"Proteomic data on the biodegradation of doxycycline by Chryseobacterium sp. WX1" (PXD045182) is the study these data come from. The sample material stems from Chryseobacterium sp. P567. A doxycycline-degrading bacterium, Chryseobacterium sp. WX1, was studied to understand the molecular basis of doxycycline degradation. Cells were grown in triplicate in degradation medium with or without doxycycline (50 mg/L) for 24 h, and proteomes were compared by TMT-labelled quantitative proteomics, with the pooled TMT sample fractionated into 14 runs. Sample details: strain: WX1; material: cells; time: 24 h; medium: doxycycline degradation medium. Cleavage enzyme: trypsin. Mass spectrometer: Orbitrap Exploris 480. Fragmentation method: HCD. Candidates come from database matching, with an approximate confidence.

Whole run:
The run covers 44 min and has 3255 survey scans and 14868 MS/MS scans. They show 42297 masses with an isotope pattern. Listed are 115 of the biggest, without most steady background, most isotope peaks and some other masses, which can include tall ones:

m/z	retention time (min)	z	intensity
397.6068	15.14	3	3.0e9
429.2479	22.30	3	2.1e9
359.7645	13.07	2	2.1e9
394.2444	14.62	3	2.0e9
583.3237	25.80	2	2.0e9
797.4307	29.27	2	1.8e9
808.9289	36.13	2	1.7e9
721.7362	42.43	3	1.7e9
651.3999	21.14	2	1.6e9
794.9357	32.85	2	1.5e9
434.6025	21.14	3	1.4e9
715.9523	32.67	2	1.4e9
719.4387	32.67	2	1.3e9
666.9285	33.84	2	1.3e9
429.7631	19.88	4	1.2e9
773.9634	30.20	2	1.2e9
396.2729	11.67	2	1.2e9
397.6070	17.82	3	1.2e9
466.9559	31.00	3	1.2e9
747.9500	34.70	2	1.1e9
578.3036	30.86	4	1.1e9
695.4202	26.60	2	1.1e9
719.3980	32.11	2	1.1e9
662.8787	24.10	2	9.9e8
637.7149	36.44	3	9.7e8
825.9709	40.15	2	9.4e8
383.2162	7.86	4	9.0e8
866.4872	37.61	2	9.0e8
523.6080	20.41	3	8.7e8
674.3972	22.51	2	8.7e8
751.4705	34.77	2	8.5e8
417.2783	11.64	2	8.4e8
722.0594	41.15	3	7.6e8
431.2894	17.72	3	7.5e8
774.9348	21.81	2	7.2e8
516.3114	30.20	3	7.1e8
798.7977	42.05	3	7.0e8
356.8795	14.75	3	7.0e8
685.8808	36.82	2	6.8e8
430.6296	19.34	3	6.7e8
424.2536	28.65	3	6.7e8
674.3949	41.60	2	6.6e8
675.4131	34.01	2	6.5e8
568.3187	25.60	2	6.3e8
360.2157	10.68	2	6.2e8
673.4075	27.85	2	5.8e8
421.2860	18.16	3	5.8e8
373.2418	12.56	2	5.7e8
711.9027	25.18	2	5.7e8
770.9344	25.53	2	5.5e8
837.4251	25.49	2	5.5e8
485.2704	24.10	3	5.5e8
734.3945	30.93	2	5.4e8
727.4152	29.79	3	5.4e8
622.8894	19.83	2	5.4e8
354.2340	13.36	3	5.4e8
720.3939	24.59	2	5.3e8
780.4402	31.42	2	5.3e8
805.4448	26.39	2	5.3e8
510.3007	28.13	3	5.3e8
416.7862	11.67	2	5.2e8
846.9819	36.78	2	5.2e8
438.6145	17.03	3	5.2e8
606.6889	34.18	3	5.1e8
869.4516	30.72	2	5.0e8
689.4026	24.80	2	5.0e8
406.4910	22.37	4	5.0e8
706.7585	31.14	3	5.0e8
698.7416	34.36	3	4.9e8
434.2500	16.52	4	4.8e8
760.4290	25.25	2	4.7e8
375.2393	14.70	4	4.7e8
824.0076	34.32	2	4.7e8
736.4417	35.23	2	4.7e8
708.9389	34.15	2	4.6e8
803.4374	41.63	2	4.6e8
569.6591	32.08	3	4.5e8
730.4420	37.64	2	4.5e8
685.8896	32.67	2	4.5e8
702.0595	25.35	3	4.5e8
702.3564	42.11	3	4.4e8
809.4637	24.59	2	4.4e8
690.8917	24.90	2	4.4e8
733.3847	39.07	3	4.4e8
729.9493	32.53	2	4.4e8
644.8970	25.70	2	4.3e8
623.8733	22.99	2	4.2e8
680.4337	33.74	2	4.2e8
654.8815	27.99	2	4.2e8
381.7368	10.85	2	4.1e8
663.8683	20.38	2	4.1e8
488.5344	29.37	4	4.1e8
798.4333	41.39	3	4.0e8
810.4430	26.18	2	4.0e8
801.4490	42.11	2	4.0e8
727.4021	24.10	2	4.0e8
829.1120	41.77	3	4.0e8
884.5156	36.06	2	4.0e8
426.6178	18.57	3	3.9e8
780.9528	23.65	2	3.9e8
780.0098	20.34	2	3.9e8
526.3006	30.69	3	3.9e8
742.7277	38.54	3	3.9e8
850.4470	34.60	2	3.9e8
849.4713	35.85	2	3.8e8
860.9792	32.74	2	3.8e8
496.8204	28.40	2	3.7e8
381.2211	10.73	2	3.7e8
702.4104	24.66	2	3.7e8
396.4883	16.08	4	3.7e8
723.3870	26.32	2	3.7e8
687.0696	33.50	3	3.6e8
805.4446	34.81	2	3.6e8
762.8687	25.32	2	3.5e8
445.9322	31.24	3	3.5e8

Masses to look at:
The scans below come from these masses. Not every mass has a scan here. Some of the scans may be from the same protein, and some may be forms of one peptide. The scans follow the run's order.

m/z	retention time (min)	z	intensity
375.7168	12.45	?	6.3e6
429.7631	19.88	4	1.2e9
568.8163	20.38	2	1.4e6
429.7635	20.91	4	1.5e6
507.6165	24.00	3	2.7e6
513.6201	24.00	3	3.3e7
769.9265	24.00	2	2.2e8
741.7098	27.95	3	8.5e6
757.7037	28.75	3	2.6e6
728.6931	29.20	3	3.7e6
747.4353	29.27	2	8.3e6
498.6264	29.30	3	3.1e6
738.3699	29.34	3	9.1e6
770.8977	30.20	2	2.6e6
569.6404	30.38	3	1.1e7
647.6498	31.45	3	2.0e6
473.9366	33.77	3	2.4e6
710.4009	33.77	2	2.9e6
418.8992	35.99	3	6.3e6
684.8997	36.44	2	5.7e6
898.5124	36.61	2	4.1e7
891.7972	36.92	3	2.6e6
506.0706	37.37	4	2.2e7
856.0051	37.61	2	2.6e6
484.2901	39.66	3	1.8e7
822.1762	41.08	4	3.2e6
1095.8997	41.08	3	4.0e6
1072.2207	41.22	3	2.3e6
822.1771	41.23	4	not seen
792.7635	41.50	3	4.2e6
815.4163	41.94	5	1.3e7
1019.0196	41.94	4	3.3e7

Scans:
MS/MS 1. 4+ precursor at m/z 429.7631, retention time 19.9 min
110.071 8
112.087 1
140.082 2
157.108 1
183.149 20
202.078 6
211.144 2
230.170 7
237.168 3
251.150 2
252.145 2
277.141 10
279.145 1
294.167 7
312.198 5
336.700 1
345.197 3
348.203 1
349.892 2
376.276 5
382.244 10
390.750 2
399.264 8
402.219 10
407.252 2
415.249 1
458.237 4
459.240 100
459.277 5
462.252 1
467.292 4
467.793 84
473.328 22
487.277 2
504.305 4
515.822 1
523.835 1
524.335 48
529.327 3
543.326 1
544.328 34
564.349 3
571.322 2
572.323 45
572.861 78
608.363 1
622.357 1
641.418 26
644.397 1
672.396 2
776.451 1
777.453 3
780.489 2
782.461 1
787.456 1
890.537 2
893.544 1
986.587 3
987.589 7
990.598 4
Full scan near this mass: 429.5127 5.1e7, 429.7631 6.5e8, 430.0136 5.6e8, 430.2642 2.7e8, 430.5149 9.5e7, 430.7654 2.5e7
Labelled peaks:
mz,ion
110.071,Imm-H
112.087,Imm-R-NH3
183.149,internal LP-CO
211.144,internal LP
230.170,intact tag
237.168,y2 2+
251.150,internal IH
294.167,internal HR
312.198,y6 3+
345.197,b1
348.203,internal PIH
349.892,y7 3+
376.276,y1
382.244,y8 3+
390.750,y5-NH3 2+
399.264,y5 2+
402.219,b2
407.252,internal IHR
459.240,b3
459.277,y6-NH3 2+
467.793,y6 2+
473.328,y2
504.305,internal PIHR
515.822,y7-NH3 2+
524.335,y7 2+
544.328,a4
564.349,y8-NH3 2+
572.323,b4
572.861,y8 2+
622.357,b10 2+
641.418,y4
672.396,internal PIHRPA
780.489,y5-NH3
782.461,b6
Top hit: (+229.16)-DGGLPIHRPAPK(+229.16) - 0.99
Protein: ATP synthase subunit beta (atpD, A0A411DN17, Chryseobacterium indologenes)

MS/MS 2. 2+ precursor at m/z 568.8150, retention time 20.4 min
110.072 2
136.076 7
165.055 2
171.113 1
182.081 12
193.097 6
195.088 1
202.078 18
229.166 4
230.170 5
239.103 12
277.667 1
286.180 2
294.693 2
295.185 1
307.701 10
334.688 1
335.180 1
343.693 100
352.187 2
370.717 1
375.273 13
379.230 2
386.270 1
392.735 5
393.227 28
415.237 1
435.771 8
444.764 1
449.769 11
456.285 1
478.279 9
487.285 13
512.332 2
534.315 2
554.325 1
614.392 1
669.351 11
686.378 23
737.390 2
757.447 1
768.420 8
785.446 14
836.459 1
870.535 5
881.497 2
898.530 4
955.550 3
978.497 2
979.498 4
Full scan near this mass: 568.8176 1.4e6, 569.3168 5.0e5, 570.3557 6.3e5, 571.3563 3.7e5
Labelled peaks:
mz,ion
136.076,Imm-Y
171.113,internal IG
182.081,y1
230.170,intact tag
239.103,y2
334.688,b4-H2O 2+
335.180,b4-NH3 2+
343.693,b4 2+
352.187,y3
386.270,b1
393.227,b5 2+
449.769,b6 2+
478.279,b7 2+
554.325,b3-NH3
669.351,b4-NH3
686.378,b4
757.447,a5
768.420,b5-NH3
785.446,b5
870.535,a6
881.497,b6-NH3
898.530,b6
955.550,b7
Top hit: (+229.16)-RGQDVIGY - 0.98
Protein: ATP synthase subunit beta (atpD, A0A411DN17, Chryseobacterium indologenes)

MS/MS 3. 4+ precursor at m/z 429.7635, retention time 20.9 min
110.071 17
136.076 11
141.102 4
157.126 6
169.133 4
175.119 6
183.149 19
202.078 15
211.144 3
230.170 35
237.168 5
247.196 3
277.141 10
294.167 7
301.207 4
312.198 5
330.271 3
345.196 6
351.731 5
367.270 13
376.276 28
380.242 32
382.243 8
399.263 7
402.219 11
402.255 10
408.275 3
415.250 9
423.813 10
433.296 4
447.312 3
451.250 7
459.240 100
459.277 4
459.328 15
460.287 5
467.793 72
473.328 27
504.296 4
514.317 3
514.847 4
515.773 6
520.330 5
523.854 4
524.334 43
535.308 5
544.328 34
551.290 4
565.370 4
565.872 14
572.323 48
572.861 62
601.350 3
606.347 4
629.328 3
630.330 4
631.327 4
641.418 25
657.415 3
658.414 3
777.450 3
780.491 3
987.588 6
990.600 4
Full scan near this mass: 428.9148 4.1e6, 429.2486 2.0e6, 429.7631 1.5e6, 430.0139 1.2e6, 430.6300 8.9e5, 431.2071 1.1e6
Same precursor as scan 1. Shared peaks include scan 1's y2 2+, y4, y5 2+, y6 2+, y6 3+, y7 2+, y8 2+ and y8 3+.
Labelled peaks:
mz,ion
110.071,Imm-H
183.149,internal LP-CO
211.144,internal LP
230.170,intact tag
237.168,y2 2+
294.167,internal HR
312.198,y6 3+
345.196,b1
376.276,y1
382.243,y8 3+
399.263,y5 2+
402.219,b2
459.240,b3
459.277,y6-NH3 2+
467.793,y6 2+
473.328,y2
524.334,y7 2+
544.328,a4
572.323,b4
572.861,y8 2+
641.418,y4
780.491,y5-NH3
Top hit: (+229.16)-DGGLPIHRPAPK(+229.16) - 0.99
Protein: ATP synthase subunit beta (atpD, A0A411DN17, Chryseobacterium indologenes)

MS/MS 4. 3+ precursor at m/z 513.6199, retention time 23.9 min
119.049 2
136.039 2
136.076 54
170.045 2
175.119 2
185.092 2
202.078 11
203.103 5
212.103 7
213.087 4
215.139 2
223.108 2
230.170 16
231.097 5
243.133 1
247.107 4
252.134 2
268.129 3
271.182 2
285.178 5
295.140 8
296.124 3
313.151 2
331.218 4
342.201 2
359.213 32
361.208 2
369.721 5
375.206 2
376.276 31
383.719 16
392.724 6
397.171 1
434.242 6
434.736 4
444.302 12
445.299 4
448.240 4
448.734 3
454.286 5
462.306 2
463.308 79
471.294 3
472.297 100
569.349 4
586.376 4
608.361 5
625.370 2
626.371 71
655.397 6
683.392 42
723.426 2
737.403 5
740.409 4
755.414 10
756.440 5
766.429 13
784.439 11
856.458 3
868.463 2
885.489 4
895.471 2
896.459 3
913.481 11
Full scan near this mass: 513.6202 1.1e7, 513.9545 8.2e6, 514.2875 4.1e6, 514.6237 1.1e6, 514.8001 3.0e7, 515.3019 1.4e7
Labelled peaks:
mz,ion
136.076,Imm-Y
203.103,internal TE-CO
212.103,internal PN
213.087,internal TE-H2O
230.170,intact tag
231.097,internal TE
295.140,internal PNT-H2O
313.151,internal PNT
331.218,a1
359.213,b1
376.276,y1
444.302,a2
445.299,y2-H2O
454.286,b2-H2O
463.308,y2
472.297,b2
569.349,b3
608.361,y3-H2O
626.371,y3
655.397,a4
683.392,b4
737.403,y4-H2O
755.414,y4
756.440,a5
766.429,b5-H2O
784.439,b5
856.458,y5
885.489,a6
895.471,b6-H2O
896.459,b6-NH3
913.481,b6
Top hit: (+229.16)-ELPNTEYSK(+229.16) - 0.99
Protein: Outer membrane protein assembly factor BamD (bamD, A0A411DPC5, Chryseobacterium indologenes)

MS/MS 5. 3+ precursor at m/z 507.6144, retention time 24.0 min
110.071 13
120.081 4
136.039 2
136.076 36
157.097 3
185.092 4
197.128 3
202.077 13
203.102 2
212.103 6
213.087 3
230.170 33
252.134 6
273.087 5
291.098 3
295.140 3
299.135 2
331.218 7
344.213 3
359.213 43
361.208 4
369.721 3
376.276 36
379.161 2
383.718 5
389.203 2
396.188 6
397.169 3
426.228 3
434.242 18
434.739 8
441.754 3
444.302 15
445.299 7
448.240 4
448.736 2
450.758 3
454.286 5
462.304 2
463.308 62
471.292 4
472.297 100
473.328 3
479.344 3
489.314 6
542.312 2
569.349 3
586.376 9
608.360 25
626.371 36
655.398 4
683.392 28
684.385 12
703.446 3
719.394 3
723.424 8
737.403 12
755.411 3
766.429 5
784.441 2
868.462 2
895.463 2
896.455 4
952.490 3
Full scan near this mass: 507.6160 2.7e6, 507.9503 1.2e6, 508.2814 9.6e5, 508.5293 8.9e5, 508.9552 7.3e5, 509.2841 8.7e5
Against scan 4, the neutral mass is about 18.02 Da lighter. Recurring here: that scan's b1, b2, b3, b4, b5, y1, y2 and y3. Moved by the same mass: that scan's y4 to 737.403.
Labelled peaks:
mz,ion
136.076,Imm-Y
185.092,internal TE(-18.01)-CO
212.103,internal PN
213.087,internal TE(-18.01)
230.170,intact tag
331.218,a1
359.213,b1
376.276,y1
444.302,a2
445.299,y2-H2O
454.286,b2-H2O
463.308,y2
472.297,b2
569.349,b3
608.360,y3-H2O
626.371,y3
655.398,a4
683.392,b4
719.394,y4-H2O
737.403,y4
766.429,b5-H2O
784.441,b5
952.490,y6
Top hit: (+229.16)-ELPNTE(-18.01)YSK(+229.16) - 0.50; or (+229.16)-ELPNT(-18.01)EYSK(+229.16) - 0.35
The site of the modification is ambiguous.
Protein: Outer membrane protein assembly factor BamD (bamD, A0A411DPC5, Chryseobacterium indologenes)

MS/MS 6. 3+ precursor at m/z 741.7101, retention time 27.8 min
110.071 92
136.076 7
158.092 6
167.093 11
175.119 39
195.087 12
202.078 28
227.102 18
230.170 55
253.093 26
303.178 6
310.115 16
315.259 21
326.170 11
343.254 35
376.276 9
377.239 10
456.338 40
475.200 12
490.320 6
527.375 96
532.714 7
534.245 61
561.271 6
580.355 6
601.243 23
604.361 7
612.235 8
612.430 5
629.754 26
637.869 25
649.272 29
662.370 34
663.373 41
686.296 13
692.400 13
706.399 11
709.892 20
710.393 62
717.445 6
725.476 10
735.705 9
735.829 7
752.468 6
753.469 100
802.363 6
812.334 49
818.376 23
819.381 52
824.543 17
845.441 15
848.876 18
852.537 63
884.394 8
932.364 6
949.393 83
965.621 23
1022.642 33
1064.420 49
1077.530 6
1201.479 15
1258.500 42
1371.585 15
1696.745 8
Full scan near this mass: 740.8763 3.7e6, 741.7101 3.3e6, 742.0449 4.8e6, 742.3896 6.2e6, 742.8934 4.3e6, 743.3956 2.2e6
Labelled peaks:
mz,ion
110.071,Imm-H
136.076,Imm-Y
158.092,y1-NH3
167.093,internal GH-CO
175.119,y1
195.087,internal GH
227.102,internal PE
230.170,intact tag
253.093,internal HD
303.178,y2
310.115,internal GHD
315.259,a1
326.170,internal PEV
343.254,b1
456.338,b2
475.200,y7 2+
527.375,b3
532.714,y8 2+
534.245,y4
580.355,b9 2+
601.243,y9 2+
629.754,y10 2+
637.869,b10 2+
649.272,y5
686.296,y11 2+
706.399,b11 2+
725.476,a5
735.705,p-H2O 3+
735.829,y12 2+
753.469,b5
812.334,y6
824.543,a6
845.441,b13 2+
848.876,y14 2+
852.537,b6
884.394,y15 2+
932.364,y7-NH3
949.393,y7
965.621,b7
1022.642,b8
1064.420,y8
1201.479,y9
1258.500,y10
1371.585,y11
1696.745,y14
Top hit: (+229.16)-ILAPEVIGHDHYN(+0.98)C(+57.02)AQR - 0.99
Protein: ATP synthase subunit beta (atpD, A0A411DN17, Chryseobacterium indologenes)

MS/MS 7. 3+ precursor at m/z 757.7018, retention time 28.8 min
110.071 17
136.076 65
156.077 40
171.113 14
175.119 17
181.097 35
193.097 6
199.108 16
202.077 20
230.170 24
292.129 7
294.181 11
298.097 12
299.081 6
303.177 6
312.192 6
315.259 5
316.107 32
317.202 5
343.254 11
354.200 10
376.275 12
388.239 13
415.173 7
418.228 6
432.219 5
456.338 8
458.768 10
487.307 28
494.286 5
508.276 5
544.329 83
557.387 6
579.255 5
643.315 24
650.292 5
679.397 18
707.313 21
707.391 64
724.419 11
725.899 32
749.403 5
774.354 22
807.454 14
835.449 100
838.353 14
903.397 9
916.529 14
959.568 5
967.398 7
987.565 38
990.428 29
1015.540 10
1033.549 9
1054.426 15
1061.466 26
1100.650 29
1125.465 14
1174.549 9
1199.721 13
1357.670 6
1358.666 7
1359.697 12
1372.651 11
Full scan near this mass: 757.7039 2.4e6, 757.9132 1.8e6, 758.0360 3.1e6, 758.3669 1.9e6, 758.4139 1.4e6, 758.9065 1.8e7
Labelled peaks:
mz,ion
136.076,Imm-Y
171.113,internal AV
175.119,y1
181.097,internal PT-H2O
199.108,internal PT
230.170,intact tag
292.129,internal YQ
294.181,internal PTL-H2O
312.192,internal PTL
317.202,b1
388.239,b2
432.219,y3
487.307,b3
544.329,b4
579.255,y4
643.315,y6-CH4SO
650.292,y5
679.397,a5
707.313,y6
707.391,b5
774.354,y7-CH4SO
807.454,a6
835.449,b6
838.353,y7
903.397,y8-CH4SO
967.398,y8
990.428,y9-CH4SO
1015.540,b8-H2O
1033.549,b8
1054.426,y9
1061.466,y10-CH4SO
1125.465,y10
1174.549,y11-CH4SO
1372.651,y13-CH4SO
Top hit: (+229.16)-SAVGYQPTLASEMGAM(+15.99)QER - 0.99
Protein: ATP synthase subunit beta (atpD, A0A411DN17, Chryseobacterium indologenes)

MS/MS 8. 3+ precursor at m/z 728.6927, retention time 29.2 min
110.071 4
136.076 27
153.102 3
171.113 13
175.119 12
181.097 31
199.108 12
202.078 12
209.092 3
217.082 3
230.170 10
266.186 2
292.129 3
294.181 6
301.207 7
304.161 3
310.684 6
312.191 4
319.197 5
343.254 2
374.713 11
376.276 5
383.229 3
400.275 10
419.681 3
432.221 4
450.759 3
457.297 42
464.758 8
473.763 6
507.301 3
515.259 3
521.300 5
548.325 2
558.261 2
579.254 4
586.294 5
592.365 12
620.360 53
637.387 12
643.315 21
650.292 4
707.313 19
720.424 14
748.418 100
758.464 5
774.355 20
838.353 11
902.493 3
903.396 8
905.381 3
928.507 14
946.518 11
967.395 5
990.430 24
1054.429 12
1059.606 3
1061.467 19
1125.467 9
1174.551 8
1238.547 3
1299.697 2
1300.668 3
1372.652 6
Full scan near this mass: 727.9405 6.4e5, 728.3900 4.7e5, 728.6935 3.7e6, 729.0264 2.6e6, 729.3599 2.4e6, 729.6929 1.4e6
Relative to scan 7, the neutral mass is about 87.03 Da lighter. Shared peaks include that scan's y3, y4, y5, y6, y7, y8, y9 and y10. Moved by the same mass: that scan's b2 to 301.207 (b1 here), b3 to 400.275 (b2 here), b4 to 457.297 (b3 here), b5 to 620.360 (b4 here), b6 to 748.418 (b5 here).
Labelled peaks:
mz,ion
136.076,Imm-Y
171.113,internal PT-CO
175.119,y1
181.097,internal PT-H2O
199.108,internal PT
217.082,internal SE
230.170,intact tag
292.129,internal YQ
294.181,internal PTL-H2O
301.207,b1
304.161,y2
312.191,internal PTL
383.229,internal PTLA
400.275,b2
419.681,y7 2+
432.221,y3
457.297,b3
515.259,y4-CH4SO
579.254,y4
586.294,y5-CH4SO
592.365,a4
620.360,b4
643.315,y6-CH4SO
650.292,y5
707.313,y6
720.424,a5
748.418,b5
774.355,y7-CH4SO
838.353,y7
903.396,y8-CH4SO
928.507,b7-H2O
946.518,b7
967.395,y8
990.430,y9-CH4SO
1054.429,y9
1059.606,b8
1061.467,y10-CH4SO
1125.467,y10
1174.551,y11-CH4SO
1238.547,y11
1372.652,y13-CH4SO
Top hit: (+229.16)-AVGYQPTLASEMGAM(+15.99)QER - 0.99
Protein: ATP synthase subunit beta (atpD, A0A411DN17, Chryseobacterium indologenes)

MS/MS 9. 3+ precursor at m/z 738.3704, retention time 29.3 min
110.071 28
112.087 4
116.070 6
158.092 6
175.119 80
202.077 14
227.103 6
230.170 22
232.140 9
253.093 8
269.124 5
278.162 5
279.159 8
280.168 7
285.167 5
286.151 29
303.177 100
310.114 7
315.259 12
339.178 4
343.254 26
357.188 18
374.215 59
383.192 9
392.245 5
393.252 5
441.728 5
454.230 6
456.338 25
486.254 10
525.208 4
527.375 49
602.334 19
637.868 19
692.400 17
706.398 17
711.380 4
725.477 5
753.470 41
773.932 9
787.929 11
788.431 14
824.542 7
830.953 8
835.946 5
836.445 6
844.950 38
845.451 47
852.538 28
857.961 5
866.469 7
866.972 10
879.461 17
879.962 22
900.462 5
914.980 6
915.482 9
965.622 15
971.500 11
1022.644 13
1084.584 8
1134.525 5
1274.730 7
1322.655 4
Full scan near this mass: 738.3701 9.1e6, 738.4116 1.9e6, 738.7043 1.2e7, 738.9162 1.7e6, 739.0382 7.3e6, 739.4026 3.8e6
Against scan 6, this peptide measures about 10.02 Da lighter. Shared peaks include scan 6's b5, b6, b7, b8, b10 2+, b11 2+, y1 and y2.
Labelled peaks:
mz,ion
110.071,Imm-H
112.087,Imm-R-NH3
158.092,y1-NH3
175.119,y1
227.103,internal PE
230.170,intact tag
253.093,internal HD
285.167,y2-H2O
286.151,y2-NH3
303.177,y2
310.114,internal GHD
315.259,a1
343.254,b1
357.188,y3-NH3
374.215,y3
456.338,b2
525.208,y4
527.375,b3
637.868,b10 2+
706.398,b11 2+
725.477,a5
753.470,b5
787.929,b12 2+
788.431,b12 2+ isotope
824.542,a6
835.946,b13-H2O 2+
836.445,b13-NH3 2+
844.950,b13 2+
845.451,b13 2+ isotope
852.538,b6
965.622,b7
1022.644,b8
1274.730,b10
Top hit: (+229.16)-ILAPEVIGHDHYNC(+47.98)AQR - 0.90
Protein: ATP synthase subunit beta (atpD, A0A411DN17, Chryseobacterium indologenes)

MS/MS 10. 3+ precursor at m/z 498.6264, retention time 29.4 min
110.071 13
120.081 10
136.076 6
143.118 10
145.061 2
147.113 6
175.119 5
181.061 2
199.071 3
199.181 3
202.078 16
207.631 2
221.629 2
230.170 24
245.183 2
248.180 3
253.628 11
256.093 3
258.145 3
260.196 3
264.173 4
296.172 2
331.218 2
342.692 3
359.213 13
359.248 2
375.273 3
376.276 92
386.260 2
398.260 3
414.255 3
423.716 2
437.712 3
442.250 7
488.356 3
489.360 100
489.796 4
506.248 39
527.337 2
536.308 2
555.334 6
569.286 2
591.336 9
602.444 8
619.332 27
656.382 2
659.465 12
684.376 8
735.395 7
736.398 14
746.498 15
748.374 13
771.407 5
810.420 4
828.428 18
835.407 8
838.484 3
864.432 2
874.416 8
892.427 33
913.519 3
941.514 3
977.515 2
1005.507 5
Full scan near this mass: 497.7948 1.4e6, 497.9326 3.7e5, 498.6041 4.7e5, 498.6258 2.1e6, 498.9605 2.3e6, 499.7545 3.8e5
Labelled peaks:
mz,ion
145.061,internal SG
230.170,intact tag
245.183,y2 2+
258.145,internal SGI
331.218,a1
359.213,b1
359.248,y1-NH3
376.276,y1
442.250,b2-CH4SO
489.360,y2
506.248,b2
555.334,b3-CH4SO
591.336,a3
602.444,y3
619.332,b3
659.465,y4
684.376,b4-CH4SO
746.498,y5
748.374,b4
771.407,b5-CH4SO
828.428,b6-CH4SO
835.407,b5
864.432,a6
874.416,b6-H2O
892.427,b6
941.514,b7-CH4SO
977.515,a7
1005.507,b7
Top hit: (+229.16)-EM(+15.99)LESGIIK(+229.16) - 0.99
Protein: ATP synthase subunit beta (atpD, A0A411DN17, Chryseobacterium indologenes)

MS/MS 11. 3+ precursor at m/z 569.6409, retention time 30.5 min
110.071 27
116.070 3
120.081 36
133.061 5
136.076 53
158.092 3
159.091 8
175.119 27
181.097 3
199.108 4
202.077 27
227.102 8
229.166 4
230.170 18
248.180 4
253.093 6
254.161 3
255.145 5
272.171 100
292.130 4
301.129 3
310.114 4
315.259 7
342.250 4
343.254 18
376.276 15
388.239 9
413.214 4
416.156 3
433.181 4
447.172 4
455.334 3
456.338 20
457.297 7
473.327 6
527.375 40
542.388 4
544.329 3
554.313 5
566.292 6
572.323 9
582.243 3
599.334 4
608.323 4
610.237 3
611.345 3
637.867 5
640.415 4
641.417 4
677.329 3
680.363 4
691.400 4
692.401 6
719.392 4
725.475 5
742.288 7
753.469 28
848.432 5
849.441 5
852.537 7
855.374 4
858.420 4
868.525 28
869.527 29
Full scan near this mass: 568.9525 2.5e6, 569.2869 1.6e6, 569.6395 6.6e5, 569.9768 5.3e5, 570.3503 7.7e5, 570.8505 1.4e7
Relative to scan 9, the neutral mass is about 506.19 Da lighter. The peaks in common include scan 9's b1, b2, b3, b5, b6 and b10 2+.
Labelled peaks:
mz,ion
110.071,Imm-H
133.061,y1
136.076,Imm-Y
230.170,intact tag
310.114,internal GHD
315.259,a1
343.254,b1
416.156,y3-NH3
433.181,y3
447.172,internal GHDH
456.338,b2
527.375,b3
637.867,b10 2+
725.475,a5
742.288,y6
753.469,b5
852.537,b6
855.374,y7
Top hit: (+229.16)-ILAPEVIGHDHYN - 0.99
Protein: ATP synthase subunit beta (atpD, A0A411DN17, Chryseobacterium indologenes)

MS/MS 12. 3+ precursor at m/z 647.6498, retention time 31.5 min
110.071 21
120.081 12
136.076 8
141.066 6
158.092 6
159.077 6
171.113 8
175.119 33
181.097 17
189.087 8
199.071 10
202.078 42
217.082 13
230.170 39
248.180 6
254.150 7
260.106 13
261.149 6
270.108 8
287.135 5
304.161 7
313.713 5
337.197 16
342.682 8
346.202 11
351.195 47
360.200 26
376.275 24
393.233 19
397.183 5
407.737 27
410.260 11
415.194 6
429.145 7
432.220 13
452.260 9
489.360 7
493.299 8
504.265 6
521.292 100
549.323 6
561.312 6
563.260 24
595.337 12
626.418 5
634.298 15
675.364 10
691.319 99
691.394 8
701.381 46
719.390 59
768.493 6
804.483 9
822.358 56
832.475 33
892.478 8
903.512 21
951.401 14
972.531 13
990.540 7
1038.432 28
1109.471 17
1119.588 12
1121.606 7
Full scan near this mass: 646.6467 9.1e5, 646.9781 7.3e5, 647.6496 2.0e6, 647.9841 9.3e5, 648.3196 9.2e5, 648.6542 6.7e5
Relative to scan 8, the neutral mass is about 243.13 Da lighter. Recurring here: that scan's y1, y2 and y3.
Labelled peaks:
mz,ion
136.076,Imm-Y
141.066,internal AS-H2O
158.092,y1-NH3
159.077,internal AS
175.119,y1
189.087,internal SE-CO
199.071,internal SE-H2O
217.082,internal SE
230.170,intact tag
260.106,internal MQ
287.135,y2-NH3
304.161,y2
393.233,b1
415.194,y3-NH3
432.220,y3
493.299,a2
504.265,b2-NH3
521.292,b2
563.260,y4
634.298,y5
691.319,y6
691.394,a4
701.381,b4-H2O
719.390,b4
804.483,a5
822.358,y7
832.475,b5
903.512,b6
951.401,y8
972.531,b7-H2O
990.540,b7
1038.432,y9
1109.471,y10
1119.588,b8
Top hit: (+229.16)-YQPTLASEMGAMQER - 0.99
Protein: ATP synthase subunit beta (atpD, A0A411DN17, Chryseobacterium indologenes)

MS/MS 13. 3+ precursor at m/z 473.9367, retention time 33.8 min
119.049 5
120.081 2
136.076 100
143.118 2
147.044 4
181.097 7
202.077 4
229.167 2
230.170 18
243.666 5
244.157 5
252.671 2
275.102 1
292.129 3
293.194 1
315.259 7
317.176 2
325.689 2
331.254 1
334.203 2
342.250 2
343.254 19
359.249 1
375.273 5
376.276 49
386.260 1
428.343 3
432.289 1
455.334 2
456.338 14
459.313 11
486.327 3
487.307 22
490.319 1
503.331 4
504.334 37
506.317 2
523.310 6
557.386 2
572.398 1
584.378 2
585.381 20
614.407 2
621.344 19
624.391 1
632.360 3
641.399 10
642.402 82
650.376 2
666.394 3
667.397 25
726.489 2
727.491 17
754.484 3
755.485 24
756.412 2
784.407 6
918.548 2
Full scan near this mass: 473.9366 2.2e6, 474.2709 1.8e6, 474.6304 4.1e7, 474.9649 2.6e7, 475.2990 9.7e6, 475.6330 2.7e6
Labelled peaks:
mz,ion
136.076,Imm-Y
230.170,intact tag
315.259,a1
343.254,b1
359.249,y1-NH3
376.276,y1
459.313,y2-CH4SO
506.317,b2
523.310,y2
572.398,y3-CH4SO
621.344,b3
756.412,a4
784.407,b4
Top hit: (+229.16)-IYDYIM(+15.99)K(+229.16) - 0.99
Protein: Outer membrane protein assembly factor BamD (bamD, A0A411DPC5, Chryseobacterium indologenes)

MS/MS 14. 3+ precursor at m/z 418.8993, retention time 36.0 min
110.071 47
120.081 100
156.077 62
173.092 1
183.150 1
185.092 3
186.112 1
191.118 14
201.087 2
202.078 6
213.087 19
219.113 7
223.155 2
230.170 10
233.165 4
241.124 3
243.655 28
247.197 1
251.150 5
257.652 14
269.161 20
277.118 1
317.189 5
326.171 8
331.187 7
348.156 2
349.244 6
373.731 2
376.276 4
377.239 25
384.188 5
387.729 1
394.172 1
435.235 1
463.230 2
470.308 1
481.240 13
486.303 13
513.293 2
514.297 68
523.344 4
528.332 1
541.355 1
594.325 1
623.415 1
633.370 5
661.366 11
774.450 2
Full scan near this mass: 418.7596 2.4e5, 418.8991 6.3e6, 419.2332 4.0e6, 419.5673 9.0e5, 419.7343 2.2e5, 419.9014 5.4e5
Labelled peaks:
mz,ion
110.071,Imm-H
120.081,Imm-F
156.077,y1
185.092,internal PD-CO
213.087,internal PD
230.170,intact tag
241.124,y4 2+
251.150,y2-H2O
257.652,b2 2+
269.161,y2
326.171,internal LPD
331.187,b3 2+
349.244,a1
377.239,b1
384.188,y3
387.729,b4 2+
463.230,y4-H2O
481.240,y4
486.303,a2
514.297,b2
594.325,y5
633.370,a3
661.366,b3
774.450,b4
Top hit: (+229.16)-FHFLPDLH - 0.99
Protein: SusC/RagA family TonB-linked outer membrane protein (EG352_00080, A0A4U8VJA6, Chryseobacterium indologenes)

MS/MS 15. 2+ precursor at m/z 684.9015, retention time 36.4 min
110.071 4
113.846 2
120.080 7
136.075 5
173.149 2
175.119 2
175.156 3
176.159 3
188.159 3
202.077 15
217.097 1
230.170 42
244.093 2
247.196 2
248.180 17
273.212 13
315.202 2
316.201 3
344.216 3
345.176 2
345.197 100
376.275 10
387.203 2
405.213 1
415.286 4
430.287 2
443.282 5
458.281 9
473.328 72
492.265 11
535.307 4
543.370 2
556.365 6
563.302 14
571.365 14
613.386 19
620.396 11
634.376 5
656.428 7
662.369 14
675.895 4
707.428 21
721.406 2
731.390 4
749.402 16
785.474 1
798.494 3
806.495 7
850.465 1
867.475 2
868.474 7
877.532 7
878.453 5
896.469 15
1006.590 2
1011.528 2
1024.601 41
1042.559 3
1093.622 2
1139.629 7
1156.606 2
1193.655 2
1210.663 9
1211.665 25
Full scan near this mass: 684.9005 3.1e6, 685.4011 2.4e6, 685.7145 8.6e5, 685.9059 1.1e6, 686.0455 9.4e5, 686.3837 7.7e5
Labelled peaks:
mz,ion
120.080,Imm-F
230.170,intact tag
345.197,b1
376.275,y1
405.213,internal FAVS
473.328,y2
492.265,b2
535.307,a3
563.302,b3
620.396,y3
634.376,a4
662.369,b4
675.895,p-H2O 2+
707.428,y4
721.406,a5
731.390,b5-H2O
749.402,b5
806.495,y5
868.474,a6
877.532,y6
878.453,b6-H2O
896.469,b6
1006.590,y7-H2O
1024.601,y7
Top hit: (+229.16)-N(+0.98)FAVSFPK(+229.16) - 0.99
Protein: Outer membrane protein assembly factor BamD (bamD, A0A411DPC5, Chryseobacterium indologenes)

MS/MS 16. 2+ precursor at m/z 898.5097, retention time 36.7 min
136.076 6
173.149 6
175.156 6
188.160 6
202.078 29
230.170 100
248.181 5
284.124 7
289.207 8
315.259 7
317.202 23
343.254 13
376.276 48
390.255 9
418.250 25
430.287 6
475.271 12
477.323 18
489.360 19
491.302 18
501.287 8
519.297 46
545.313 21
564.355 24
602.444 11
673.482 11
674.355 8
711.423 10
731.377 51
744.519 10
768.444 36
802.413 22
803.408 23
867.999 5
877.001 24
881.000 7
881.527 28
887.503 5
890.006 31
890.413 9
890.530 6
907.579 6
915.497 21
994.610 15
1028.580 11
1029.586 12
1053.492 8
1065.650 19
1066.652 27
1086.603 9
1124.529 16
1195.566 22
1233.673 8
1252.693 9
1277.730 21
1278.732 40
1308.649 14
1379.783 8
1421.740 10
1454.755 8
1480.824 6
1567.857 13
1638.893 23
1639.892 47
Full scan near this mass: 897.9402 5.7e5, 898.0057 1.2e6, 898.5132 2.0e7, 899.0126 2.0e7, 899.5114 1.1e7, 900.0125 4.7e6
Labelled peaks:
mz,ion
230.170,intact tag
284.124,internal PDA
289.207,a1
317.202,b1
376.276,y1
390.255,a2
418.250,b2
477.323,y2
491.302,a3
501.287,b3-H2O
519.297,b3
564.355,y3
711.423,y4
731.377,b5
768.444,y5
802.413,b6
881.527,y6
887.503,a7
890.006,p-NH3 2+
915.497,b7
994.610,y7
1028.580,b8
1029.586,b8 isotope
1065.650,y8
1277.730,y10
Top hit: (+229.16)-STTPDAILGFSTK(+229.16) - 0.99
Protein: SusC/RagA family TonB-linked outer membrane protein (EG352_00080, A0A4U8VJA6, Chryseobacterium indologenes)

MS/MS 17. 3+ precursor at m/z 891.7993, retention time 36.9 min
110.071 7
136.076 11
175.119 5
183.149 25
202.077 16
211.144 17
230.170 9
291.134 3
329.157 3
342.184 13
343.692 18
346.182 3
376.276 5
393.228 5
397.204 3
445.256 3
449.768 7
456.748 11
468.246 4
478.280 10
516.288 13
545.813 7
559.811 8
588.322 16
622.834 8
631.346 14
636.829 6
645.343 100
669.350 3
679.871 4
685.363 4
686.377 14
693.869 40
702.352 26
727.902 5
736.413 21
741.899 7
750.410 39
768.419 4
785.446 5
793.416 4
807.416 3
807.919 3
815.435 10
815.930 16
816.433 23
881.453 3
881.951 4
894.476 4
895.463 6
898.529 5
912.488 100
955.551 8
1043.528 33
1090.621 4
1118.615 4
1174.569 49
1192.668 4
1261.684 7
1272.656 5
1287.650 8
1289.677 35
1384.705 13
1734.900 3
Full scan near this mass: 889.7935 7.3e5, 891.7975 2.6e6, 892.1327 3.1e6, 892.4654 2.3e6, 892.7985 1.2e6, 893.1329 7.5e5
Relative to scan 2, this peptide measures about 1536.76 Da heavier. The peaks in common include that scan's b4, b4 2+, b5, b5 2+, b6, b6 2+, b7 and b7 2+.
Labelled peaks:
mz,ion
136.076,Imm-Y
175.119,y1
183.149,internal PI-CO
211.144,internal PI
230.170,intact tag
329.157,y3-NH3
342.184,internal PIM
343.692,b4 2+
346.182,y3
393.228,b5 2+
397.204,internal PIGE
445.256,y4
449.768,b6 2+
456.748,y9 2+
468.246,internal PIGEA
478.280,b7 2+
516.288,y5
559.811,b8 2+
588.322,b9 2+
636.829,b10-NH3 2+
669.350,b4-NH3
686.377,b4
693.869,b11 2+
702.352,y7
741.899,b12-NH3 2+
750.410,b12 2+
768.419,b5-NH3
785.446,b5
807.416,b13-NH3 2+
807.919,b13-NH3 2+ isotope
815.435,y8
815.930,b13 2+
816.433,b13 2+ isotope
881.453,b14 2+
881.951,b14 2+ isotope
894.476,y9-H2O
895.463,y9-NH3
898.529,b6
912.488,y9
955.551,b7
1043.528,y10
1090.621,a8
1118.615,b8
1174.569,y11
1261.684,a10
1272.656,b10-NH3
1287.650,y12
1289.677,b10
1384.705,y13
Top hit: (+229.16)-RGQDVIGYGNPIMMPIGEAVNGR - 0.99
Protein: ATP synthase subunit beta (atpD, A0A411DN17, Chryseobacterium indologenes)

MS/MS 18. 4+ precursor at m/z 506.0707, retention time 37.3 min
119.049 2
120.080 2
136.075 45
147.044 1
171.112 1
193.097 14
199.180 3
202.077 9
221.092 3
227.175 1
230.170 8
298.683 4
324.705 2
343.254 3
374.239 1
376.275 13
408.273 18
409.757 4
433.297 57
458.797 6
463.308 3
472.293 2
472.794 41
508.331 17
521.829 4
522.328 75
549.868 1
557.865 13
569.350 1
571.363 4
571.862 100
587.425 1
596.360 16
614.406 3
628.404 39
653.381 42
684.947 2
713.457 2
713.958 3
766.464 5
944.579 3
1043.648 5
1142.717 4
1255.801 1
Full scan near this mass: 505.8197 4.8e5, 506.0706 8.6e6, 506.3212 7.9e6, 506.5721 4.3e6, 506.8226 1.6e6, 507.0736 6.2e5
Labelled peaks:
mz,ion
136.075,Imm-Y
171.112,internal IG
193.097,internal GY-CO
199.180,internal LI-CO
221.092,internal GY
227.175,internal LI
230.170,intact tag
298.683,y3 2+
376.275,y1
408.273,b3 2+
433.297,y2
472.794,b4 2+
522.328,b5 2+
571.862,b6 2+
587.425,b1
596.360,y3
628.404,b7 2+
653.381,y4
684.947,b8 2+
713.457,b9 2+
713.958,b9 2+ isotope
766.464,y5
944.579,b4
1043.648,b5
1142.717,b6
1255.801,b7
Top hit: (+229.16)-K(+229.16)IDEVVLIGYGK(+229.16) - 0.99
Protein: a variant or close relative of SusC/RagA family TonB-linked outer membrane protein (EG352_00080, A0A4U8VJA6, Chryseobacterium indologenes)

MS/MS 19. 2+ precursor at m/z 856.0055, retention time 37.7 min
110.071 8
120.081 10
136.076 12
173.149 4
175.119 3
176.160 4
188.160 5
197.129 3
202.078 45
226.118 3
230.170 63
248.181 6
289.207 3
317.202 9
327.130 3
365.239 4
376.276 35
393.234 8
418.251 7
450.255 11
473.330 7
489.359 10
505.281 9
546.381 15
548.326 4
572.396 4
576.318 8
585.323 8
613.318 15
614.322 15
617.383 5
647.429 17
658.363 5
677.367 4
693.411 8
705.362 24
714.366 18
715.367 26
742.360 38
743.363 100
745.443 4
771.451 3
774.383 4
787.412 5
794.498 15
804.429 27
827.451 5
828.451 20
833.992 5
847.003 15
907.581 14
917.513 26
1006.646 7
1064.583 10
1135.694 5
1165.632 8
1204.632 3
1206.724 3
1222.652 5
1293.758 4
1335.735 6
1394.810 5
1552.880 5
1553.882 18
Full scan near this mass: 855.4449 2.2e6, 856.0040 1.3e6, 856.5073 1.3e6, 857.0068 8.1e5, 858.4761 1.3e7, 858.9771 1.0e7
Labelled peaks:
mz,ion
120.081,Imm-F
230.170,intact tag
289.207,a1
317.202,b1
376.276,y1
418.251,b2
489.359,y2
505.281,b3
546.381,y3
548.326,a4
576.318,b4
647.429,y4
677.367,a5
705.362,b5
794.498,y5
804.429,b6
847.003,p-H2O 2+
907.581,y6
917.513,b7
1006.646,y7
1064.583,b8
1135.694,y8
1165.632,b9
1204.632,b10-H2O
1206.724,y9
1222.652,b10
1293.758,y10
1335.735,b11
1394.810,y11
Top hit: (+229.16)-STSAEVLFTGIK(+229.16) - 0.99
Protein: ATP synthase subunit beta (atpD, A0A411DN17, Chryseobacterium indologenes)

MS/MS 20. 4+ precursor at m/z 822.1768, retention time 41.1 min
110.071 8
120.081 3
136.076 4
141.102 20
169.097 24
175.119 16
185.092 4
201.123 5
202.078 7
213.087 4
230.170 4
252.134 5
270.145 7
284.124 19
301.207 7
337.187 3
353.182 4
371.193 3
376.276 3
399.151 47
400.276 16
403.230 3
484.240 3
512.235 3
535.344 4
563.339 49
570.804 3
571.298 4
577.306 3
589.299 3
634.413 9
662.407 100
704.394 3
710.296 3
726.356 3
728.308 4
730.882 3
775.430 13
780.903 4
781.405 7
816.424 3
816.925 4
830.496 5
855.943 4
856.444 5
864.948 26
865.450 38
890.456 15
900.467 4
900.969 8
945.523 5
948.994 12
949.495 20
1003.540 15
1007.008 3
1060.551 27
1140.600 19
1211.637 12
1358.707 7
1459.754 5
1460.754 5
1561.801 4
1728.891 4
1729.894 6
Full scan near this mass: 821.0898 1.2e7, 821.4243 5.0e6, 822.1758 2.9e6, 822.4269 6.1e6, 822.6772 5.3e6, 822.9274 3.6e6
Labelled peaks:
mz,ion
110.071,Imm-H
120.081,Imm-F
136.076,Imm-Y
141.102,internal PA-CO
169.097,internal PA
175.119,y1
185.092,internal DP-CO
201.123,internal TV
213.087,internal DP
230.170,intact tag
252.134,internal PAT-H2O
270.145,internal PAT
284.124,internal PAD
301.207,b1
337.187,internal PAPA
371.193,internal PATT
399.151,internal PADD
400.276,b2
403.230,y3
512.235,internal PADDL
535.344,a3
563.339,b3
570.804,y10 2+
589.299,internal PATTFA
634.413,a4
662.407,b4
704.394,y6
775.430,y7
780.903,y14 2+
781.405,y14 2+ isotope
816.424,y15 2+
816.925,y15 2+ isotope
830.496,b6
855.943,y16-H2O 2+
856.444,y16-H2O 2+ isotope
864.948,y16 2+
865.450,y16 2+ isotope
890.456,y8
900.467,y17 2+
900.969,y17 2+ isotope
945.523,b7
948.994,y18 2+
949.495,y18 2+ isotope
1003.540,y9
1060.551,b8
1140.600,y10
1211.637,y11
1358.707,y12
1459.754,y13
1460.754,y13 isotope
1728.891,y16
1729.894,y16 isotope
Top hit: (+229.16)-AVYVPADDLTDPAPATTFAHLDATTVLDR - 0.99
Protein: ATP synthase subunit beta (atpD, A0A411DN17, Chryseobacterium indologenes)

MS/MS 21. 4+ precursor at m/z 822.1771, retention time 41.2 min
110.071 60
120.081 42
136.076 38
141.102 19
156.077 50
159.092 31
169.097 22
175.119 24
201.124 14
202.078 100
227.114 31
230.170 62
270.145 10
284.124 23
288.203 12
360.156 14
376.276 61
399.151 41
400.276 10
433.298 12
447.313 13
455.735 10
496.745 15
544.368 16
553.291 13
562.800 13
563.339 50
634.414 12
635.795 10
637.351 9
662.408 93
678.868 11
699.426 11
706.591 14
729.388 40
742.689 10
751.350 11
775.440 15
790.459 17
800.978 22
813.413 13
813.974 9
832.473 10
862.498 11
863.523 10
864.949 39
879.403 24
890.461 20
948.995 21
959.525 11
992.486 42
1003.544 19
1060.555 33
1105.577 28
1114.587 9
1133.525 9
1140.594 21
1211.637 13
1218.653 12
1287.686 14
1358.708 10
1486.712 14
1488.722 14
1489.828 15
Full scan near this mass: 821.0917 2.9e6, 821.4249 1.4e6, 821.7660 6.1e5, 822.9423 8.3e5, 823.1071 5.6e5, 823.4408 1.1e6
The same precursor as scan 20 and at about the same time. Recurring here: that scan's y1, y8, y9, y10, y11, y12, y16 2+ and y18 2+.
Labelled peaks:
mz,ion
110.071,Imm-H
120.081,Imm-F
136.076,Imm-Y
175.119,y1
230.170,intact tag
270.145,internal PAT
284.124,internal PAD
399.151,internal PADD
400.276,b2
563.339,b3
634.414,a4
662.408,b4
864.949,y16 2+
890.461,y8
948.995,y18 2+
1003.544,y9
1060.555,b8
1140.594,y10
1211.637,y11
1358.708,y12
Top hit: (+229.16)-AVYVPADDLTDPAPATTFAHLDATTVLDR - 0.90
Protein: ATP synthase subunit beta (atpD, A0A411DN17, Chryseobacterium indologenes)

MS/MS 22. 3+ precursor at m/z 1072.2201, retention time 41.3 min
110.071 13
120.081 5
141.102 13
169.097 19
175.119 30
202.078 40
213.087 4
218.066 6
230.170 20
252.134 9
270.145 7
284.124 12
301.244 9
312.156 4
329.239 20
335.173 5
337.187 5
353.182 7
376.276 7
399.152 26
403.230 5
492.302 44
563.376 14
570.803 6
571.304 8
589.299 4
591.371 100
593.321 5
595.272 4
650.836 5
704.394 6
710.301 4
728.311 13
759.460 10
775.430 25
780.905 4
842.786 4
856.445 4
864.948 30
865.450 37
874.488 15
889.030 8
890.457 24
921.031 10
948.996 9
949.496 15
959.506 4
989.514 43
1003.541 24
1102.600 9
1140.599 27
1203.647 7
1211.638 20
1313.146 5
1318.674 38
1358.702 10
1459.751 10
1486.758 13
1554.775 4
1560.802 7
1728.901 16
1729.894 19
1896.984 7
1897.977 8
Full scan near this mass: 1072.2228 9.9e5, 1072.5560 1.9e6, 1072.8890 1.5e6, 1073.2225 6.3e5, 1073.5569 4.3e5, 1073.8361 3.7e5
Against scan 20, the neutral mass is about 71.04 Da lighter. The peaks in common include scan 20's y10 2+, y11, y12, y13, y14 2+, y16, y16 2+ and y18 2+. Shifted by that mass: scan 20's b2 to 329.239 (b1 here), b3 to 492.302 (b2 here), b4 to 591.371 (b3 here), b6 to 759.460 (b5 here), b7 to 874.488 (b6 here).
Labelled peaks:
mz,ion
110.071,Imm-H
120.081,Imm-F
141.102,internal PA-CO
169.097,internal PA
175.119,y1
213.087,internal DP
230.170,intact tag
252.134,internal PAT-H2O
270.145,internal PAT
284.124,internal PAD
301.244,a1
329.239,b1
337.187,internal PAPA
399.152,internal PADD
403.230,y3
492.302,b2
563.376,a3
570.803,y10 2+
571.304,y10 2+ isotope
589.299,internal PATTFA
591.371,b3
704.394,y6
759.460,b5
775.430,y7
780.905,y14 2+
864.948,y16 2+
865.450,y16 2+ isotope
874.488,b6
890.457,y8
948.996,y18 2+
949.496,y18 2+ isotope
989.514,b7
1003.541,y9
1102.600,b8
1140.599,y10
1203.647,b9
1211.638,y11
1318.674,b10
1358.702,y12
1459.751,y13
1486.758,b12
1560.802,y14
1728.901,y16
1729.894,y16 isotope
1896.984,y18
1897.977,y18 isotope
Top hit: (+229.16)-VYVPADDLTDPAPATTFAHLDATTVLDR - 0.99
Protein: ATP synthase subunit beta (atpD, A0A411DN17, Chryseobacterium indologenes)

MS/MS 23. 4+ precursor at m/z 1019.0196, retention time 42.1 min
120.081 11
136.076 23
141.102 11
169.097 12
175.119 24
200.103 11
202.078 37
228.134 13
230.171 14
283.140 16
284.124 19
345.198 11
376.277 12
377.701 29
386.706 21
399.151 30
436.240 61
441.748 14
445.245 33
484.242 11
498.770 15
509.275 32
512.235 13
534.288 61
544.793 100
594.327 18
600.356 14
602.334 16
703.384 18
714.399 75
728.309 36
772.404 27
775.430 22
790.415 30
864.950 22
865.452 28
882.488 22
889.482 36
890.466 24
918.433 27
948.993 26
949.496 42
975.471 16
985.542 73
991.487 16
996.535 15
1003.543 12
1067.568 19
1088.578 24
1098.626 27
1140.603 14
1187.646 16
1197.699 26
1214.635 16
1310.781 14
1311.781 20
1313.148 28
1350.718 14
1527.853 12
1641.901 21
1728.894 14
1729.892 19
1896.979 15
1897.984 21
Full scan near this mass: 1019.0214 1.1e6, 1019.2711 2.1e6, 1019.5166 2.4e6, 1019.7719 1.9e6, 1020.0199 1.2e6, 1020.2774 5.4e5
Compared with scan 21, the neutral mass is about 787.37 Da heavier. The peaks in common include scan 21's y1, y8, y9, y10, y16 2+ and y18 2+. Shifted by that mass: scan 21's b2 to 1187.646 (b10 here), b3 to 1350.718 (b11 here).
Labelled peaks:
mz,ion
120.081,Imm-F
136.076,Imm-Y
175.119,y1
230.171,intact tag
284.124,internal PAD
345.198,b1
399.151,internal PADD
512.235,internal PADDL
602.334,b4
703.384,b5
772.404,b6-H2O
775.430,y7
790.415,b6
864.950,y16 2+
865.452,y16 2+ isotope
889.482,b7
890.466,y8
948.993,y18 2+
949.496,y18 2+ isotope
1003.543,y9
1088.578,b9
1140.603,y10
1187.646,b10
1350.718,b11
1728.894,y16
1729.892,y16 isotope
1896.979,y18
1897.984,y18 isotope
Top hit: (+229.16)-N(+0.98)GSITSVQAVYVPADDLTDPAPATTFAHLDATTVLDR - 0.90
Protein: ATP synthase subunit beta (atpD, A0A411DN17, Chryseobacterium indologenes)

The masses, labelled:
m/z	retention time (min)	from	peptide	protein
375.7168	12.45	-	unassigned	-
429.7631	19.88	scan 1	(+229.16)-DGGLPIHRPAPK(+229.16)	atpD
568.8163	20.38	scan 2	(+229.16)-RGQDVIGY	atpD
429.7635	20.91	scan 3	(+229.16)-DGGLPIHRPAPK(+229.16)	atpD
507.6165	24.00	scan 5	(+229.16)-ELPNTE(-18.01)YSK(+229.16) (site uncertain)	bamD
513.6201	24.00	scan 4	(+229.16)-ELPNTEYSK(+229.16)	bamD
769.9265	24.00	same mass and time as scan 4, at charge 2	(+229.16)-ELPNTEYSK(+229.16)	bamD
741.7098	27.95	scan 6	(+229.16)-ILAPEVIGHDHYN(+0.98)C(+57.02)AQR	atpD
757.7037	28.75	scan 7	(+229.16)-SAVGYQPTLASEMGAM(+15.99)QER	atpD
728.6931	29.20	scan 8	(+229.16)-AVGYQPTLASEMGAM(+15.99)QER	atpD
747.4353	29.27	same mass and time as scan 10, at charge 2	(+229.16)-EM(+15.99)LESGIIK(+229.16)	atpD
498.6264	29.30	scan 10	(+229.16)-EM(+15.99)LESGIIK(+229.16)	atpD
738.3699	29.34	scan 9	(+229.16)-ILAPEVIGHDHYNC(+47.98)AQR	atpD
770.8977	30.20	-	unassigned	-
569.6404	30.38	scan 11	(+229.16)-ILAPEVIGHDHYN	atpD
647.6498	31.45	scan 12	(+229.16)-YQPTLASEMGAMQER	atpD
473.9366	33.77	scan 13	(+229.16)-IYDYIM(+15.99)K(+229.16)	bamD
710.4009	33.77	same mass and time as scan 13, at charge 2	(+229.16)-IYDYIM(+15.99)K(+229.16)	bamD
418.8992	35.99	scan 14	(+229.16)-FHFLPDLH	SusC/RagA family TonB-linked outer membrane protein (A0A4U8VJA6)
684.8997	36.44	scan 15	(+229.16)-N(+0.98)FAVSFPK(+229.16)	bamD
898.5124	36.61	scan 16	(+229.16)-STTPDAILGFSTK(+229.16)	SusC/RagA family TonB-linked outer membrane protein (A0A4U8VJA6)
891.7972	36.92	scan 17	(+229.16)-RGQDVIGYGNPIMMPIGEAVNGR	atpD
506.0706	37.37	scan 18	(+229.16)-K(+229.16)IDEVVLIGYGK(+229.16)	a variant or close relative of SusC/RagA family TonB-linked outer membrane protein (A0A4U8VJA6)
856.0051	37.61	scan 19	(+229.16)-STSAEVLFTGIK(+229.16)	atpD
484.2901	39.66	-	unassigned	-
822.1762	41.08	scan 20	(+229.16)-AVYVPADDLTDPAPATTFAHLDATTVLDR	atpD
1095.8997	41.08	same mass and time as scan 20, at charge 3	(+229.16)-AVYVPADDLTDPAPATTFAHLDATTVLDR	atpD
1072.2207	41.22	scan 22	(+229.16)-VYVPADDLTDPAPATTFAHLDATTVLDR	atpD
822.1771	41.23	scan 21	(+229.16)-AVYVPADDLTDPAPATTFAHLDATTVLDR	atpD
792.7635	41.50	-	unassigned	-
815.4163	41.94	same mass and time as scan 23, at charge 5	(+229.16)-N(+0.98)GSITSVQAVYVPADDLTDPAPATTFAHLDATTVLDR	atpD
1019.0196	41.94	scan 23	(+229.16)-N(+0.98)GSITSVQAVYVPADDLTDPAPATTFAHLDATTVLDR	atpD

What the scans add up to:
- Scans 1, 2, 3, 6, 7, 8, 9, 10, 11, 12, 17, 19, 20, 21, 22 and 23: 13 peptides of ATP synthase subunit beta (atpD, A0A411DN17, Chryseobacterium indologenes). These scans cover residues 70-92, 110-121, 126-137, 198-206, 301-319, 325-361 and 381-397 of its 502 residues.
- Scans 4, 5, 13 and 15: 3 peptides of Outer membrane protein assembly factor BamD (bamD, A0A411DPC5, Chryseobacterium indologenes). These scans cover residues 92-99, 202-208 and 239-247 of its 331 residues.
- Scans 14, 16 and 18: 3 peptides of SusC/RagA family TonB-linked outer membrane protein (EG352_00080, A0A4U8VJA6, Chryseobacterium indologenes) or of its close relatives.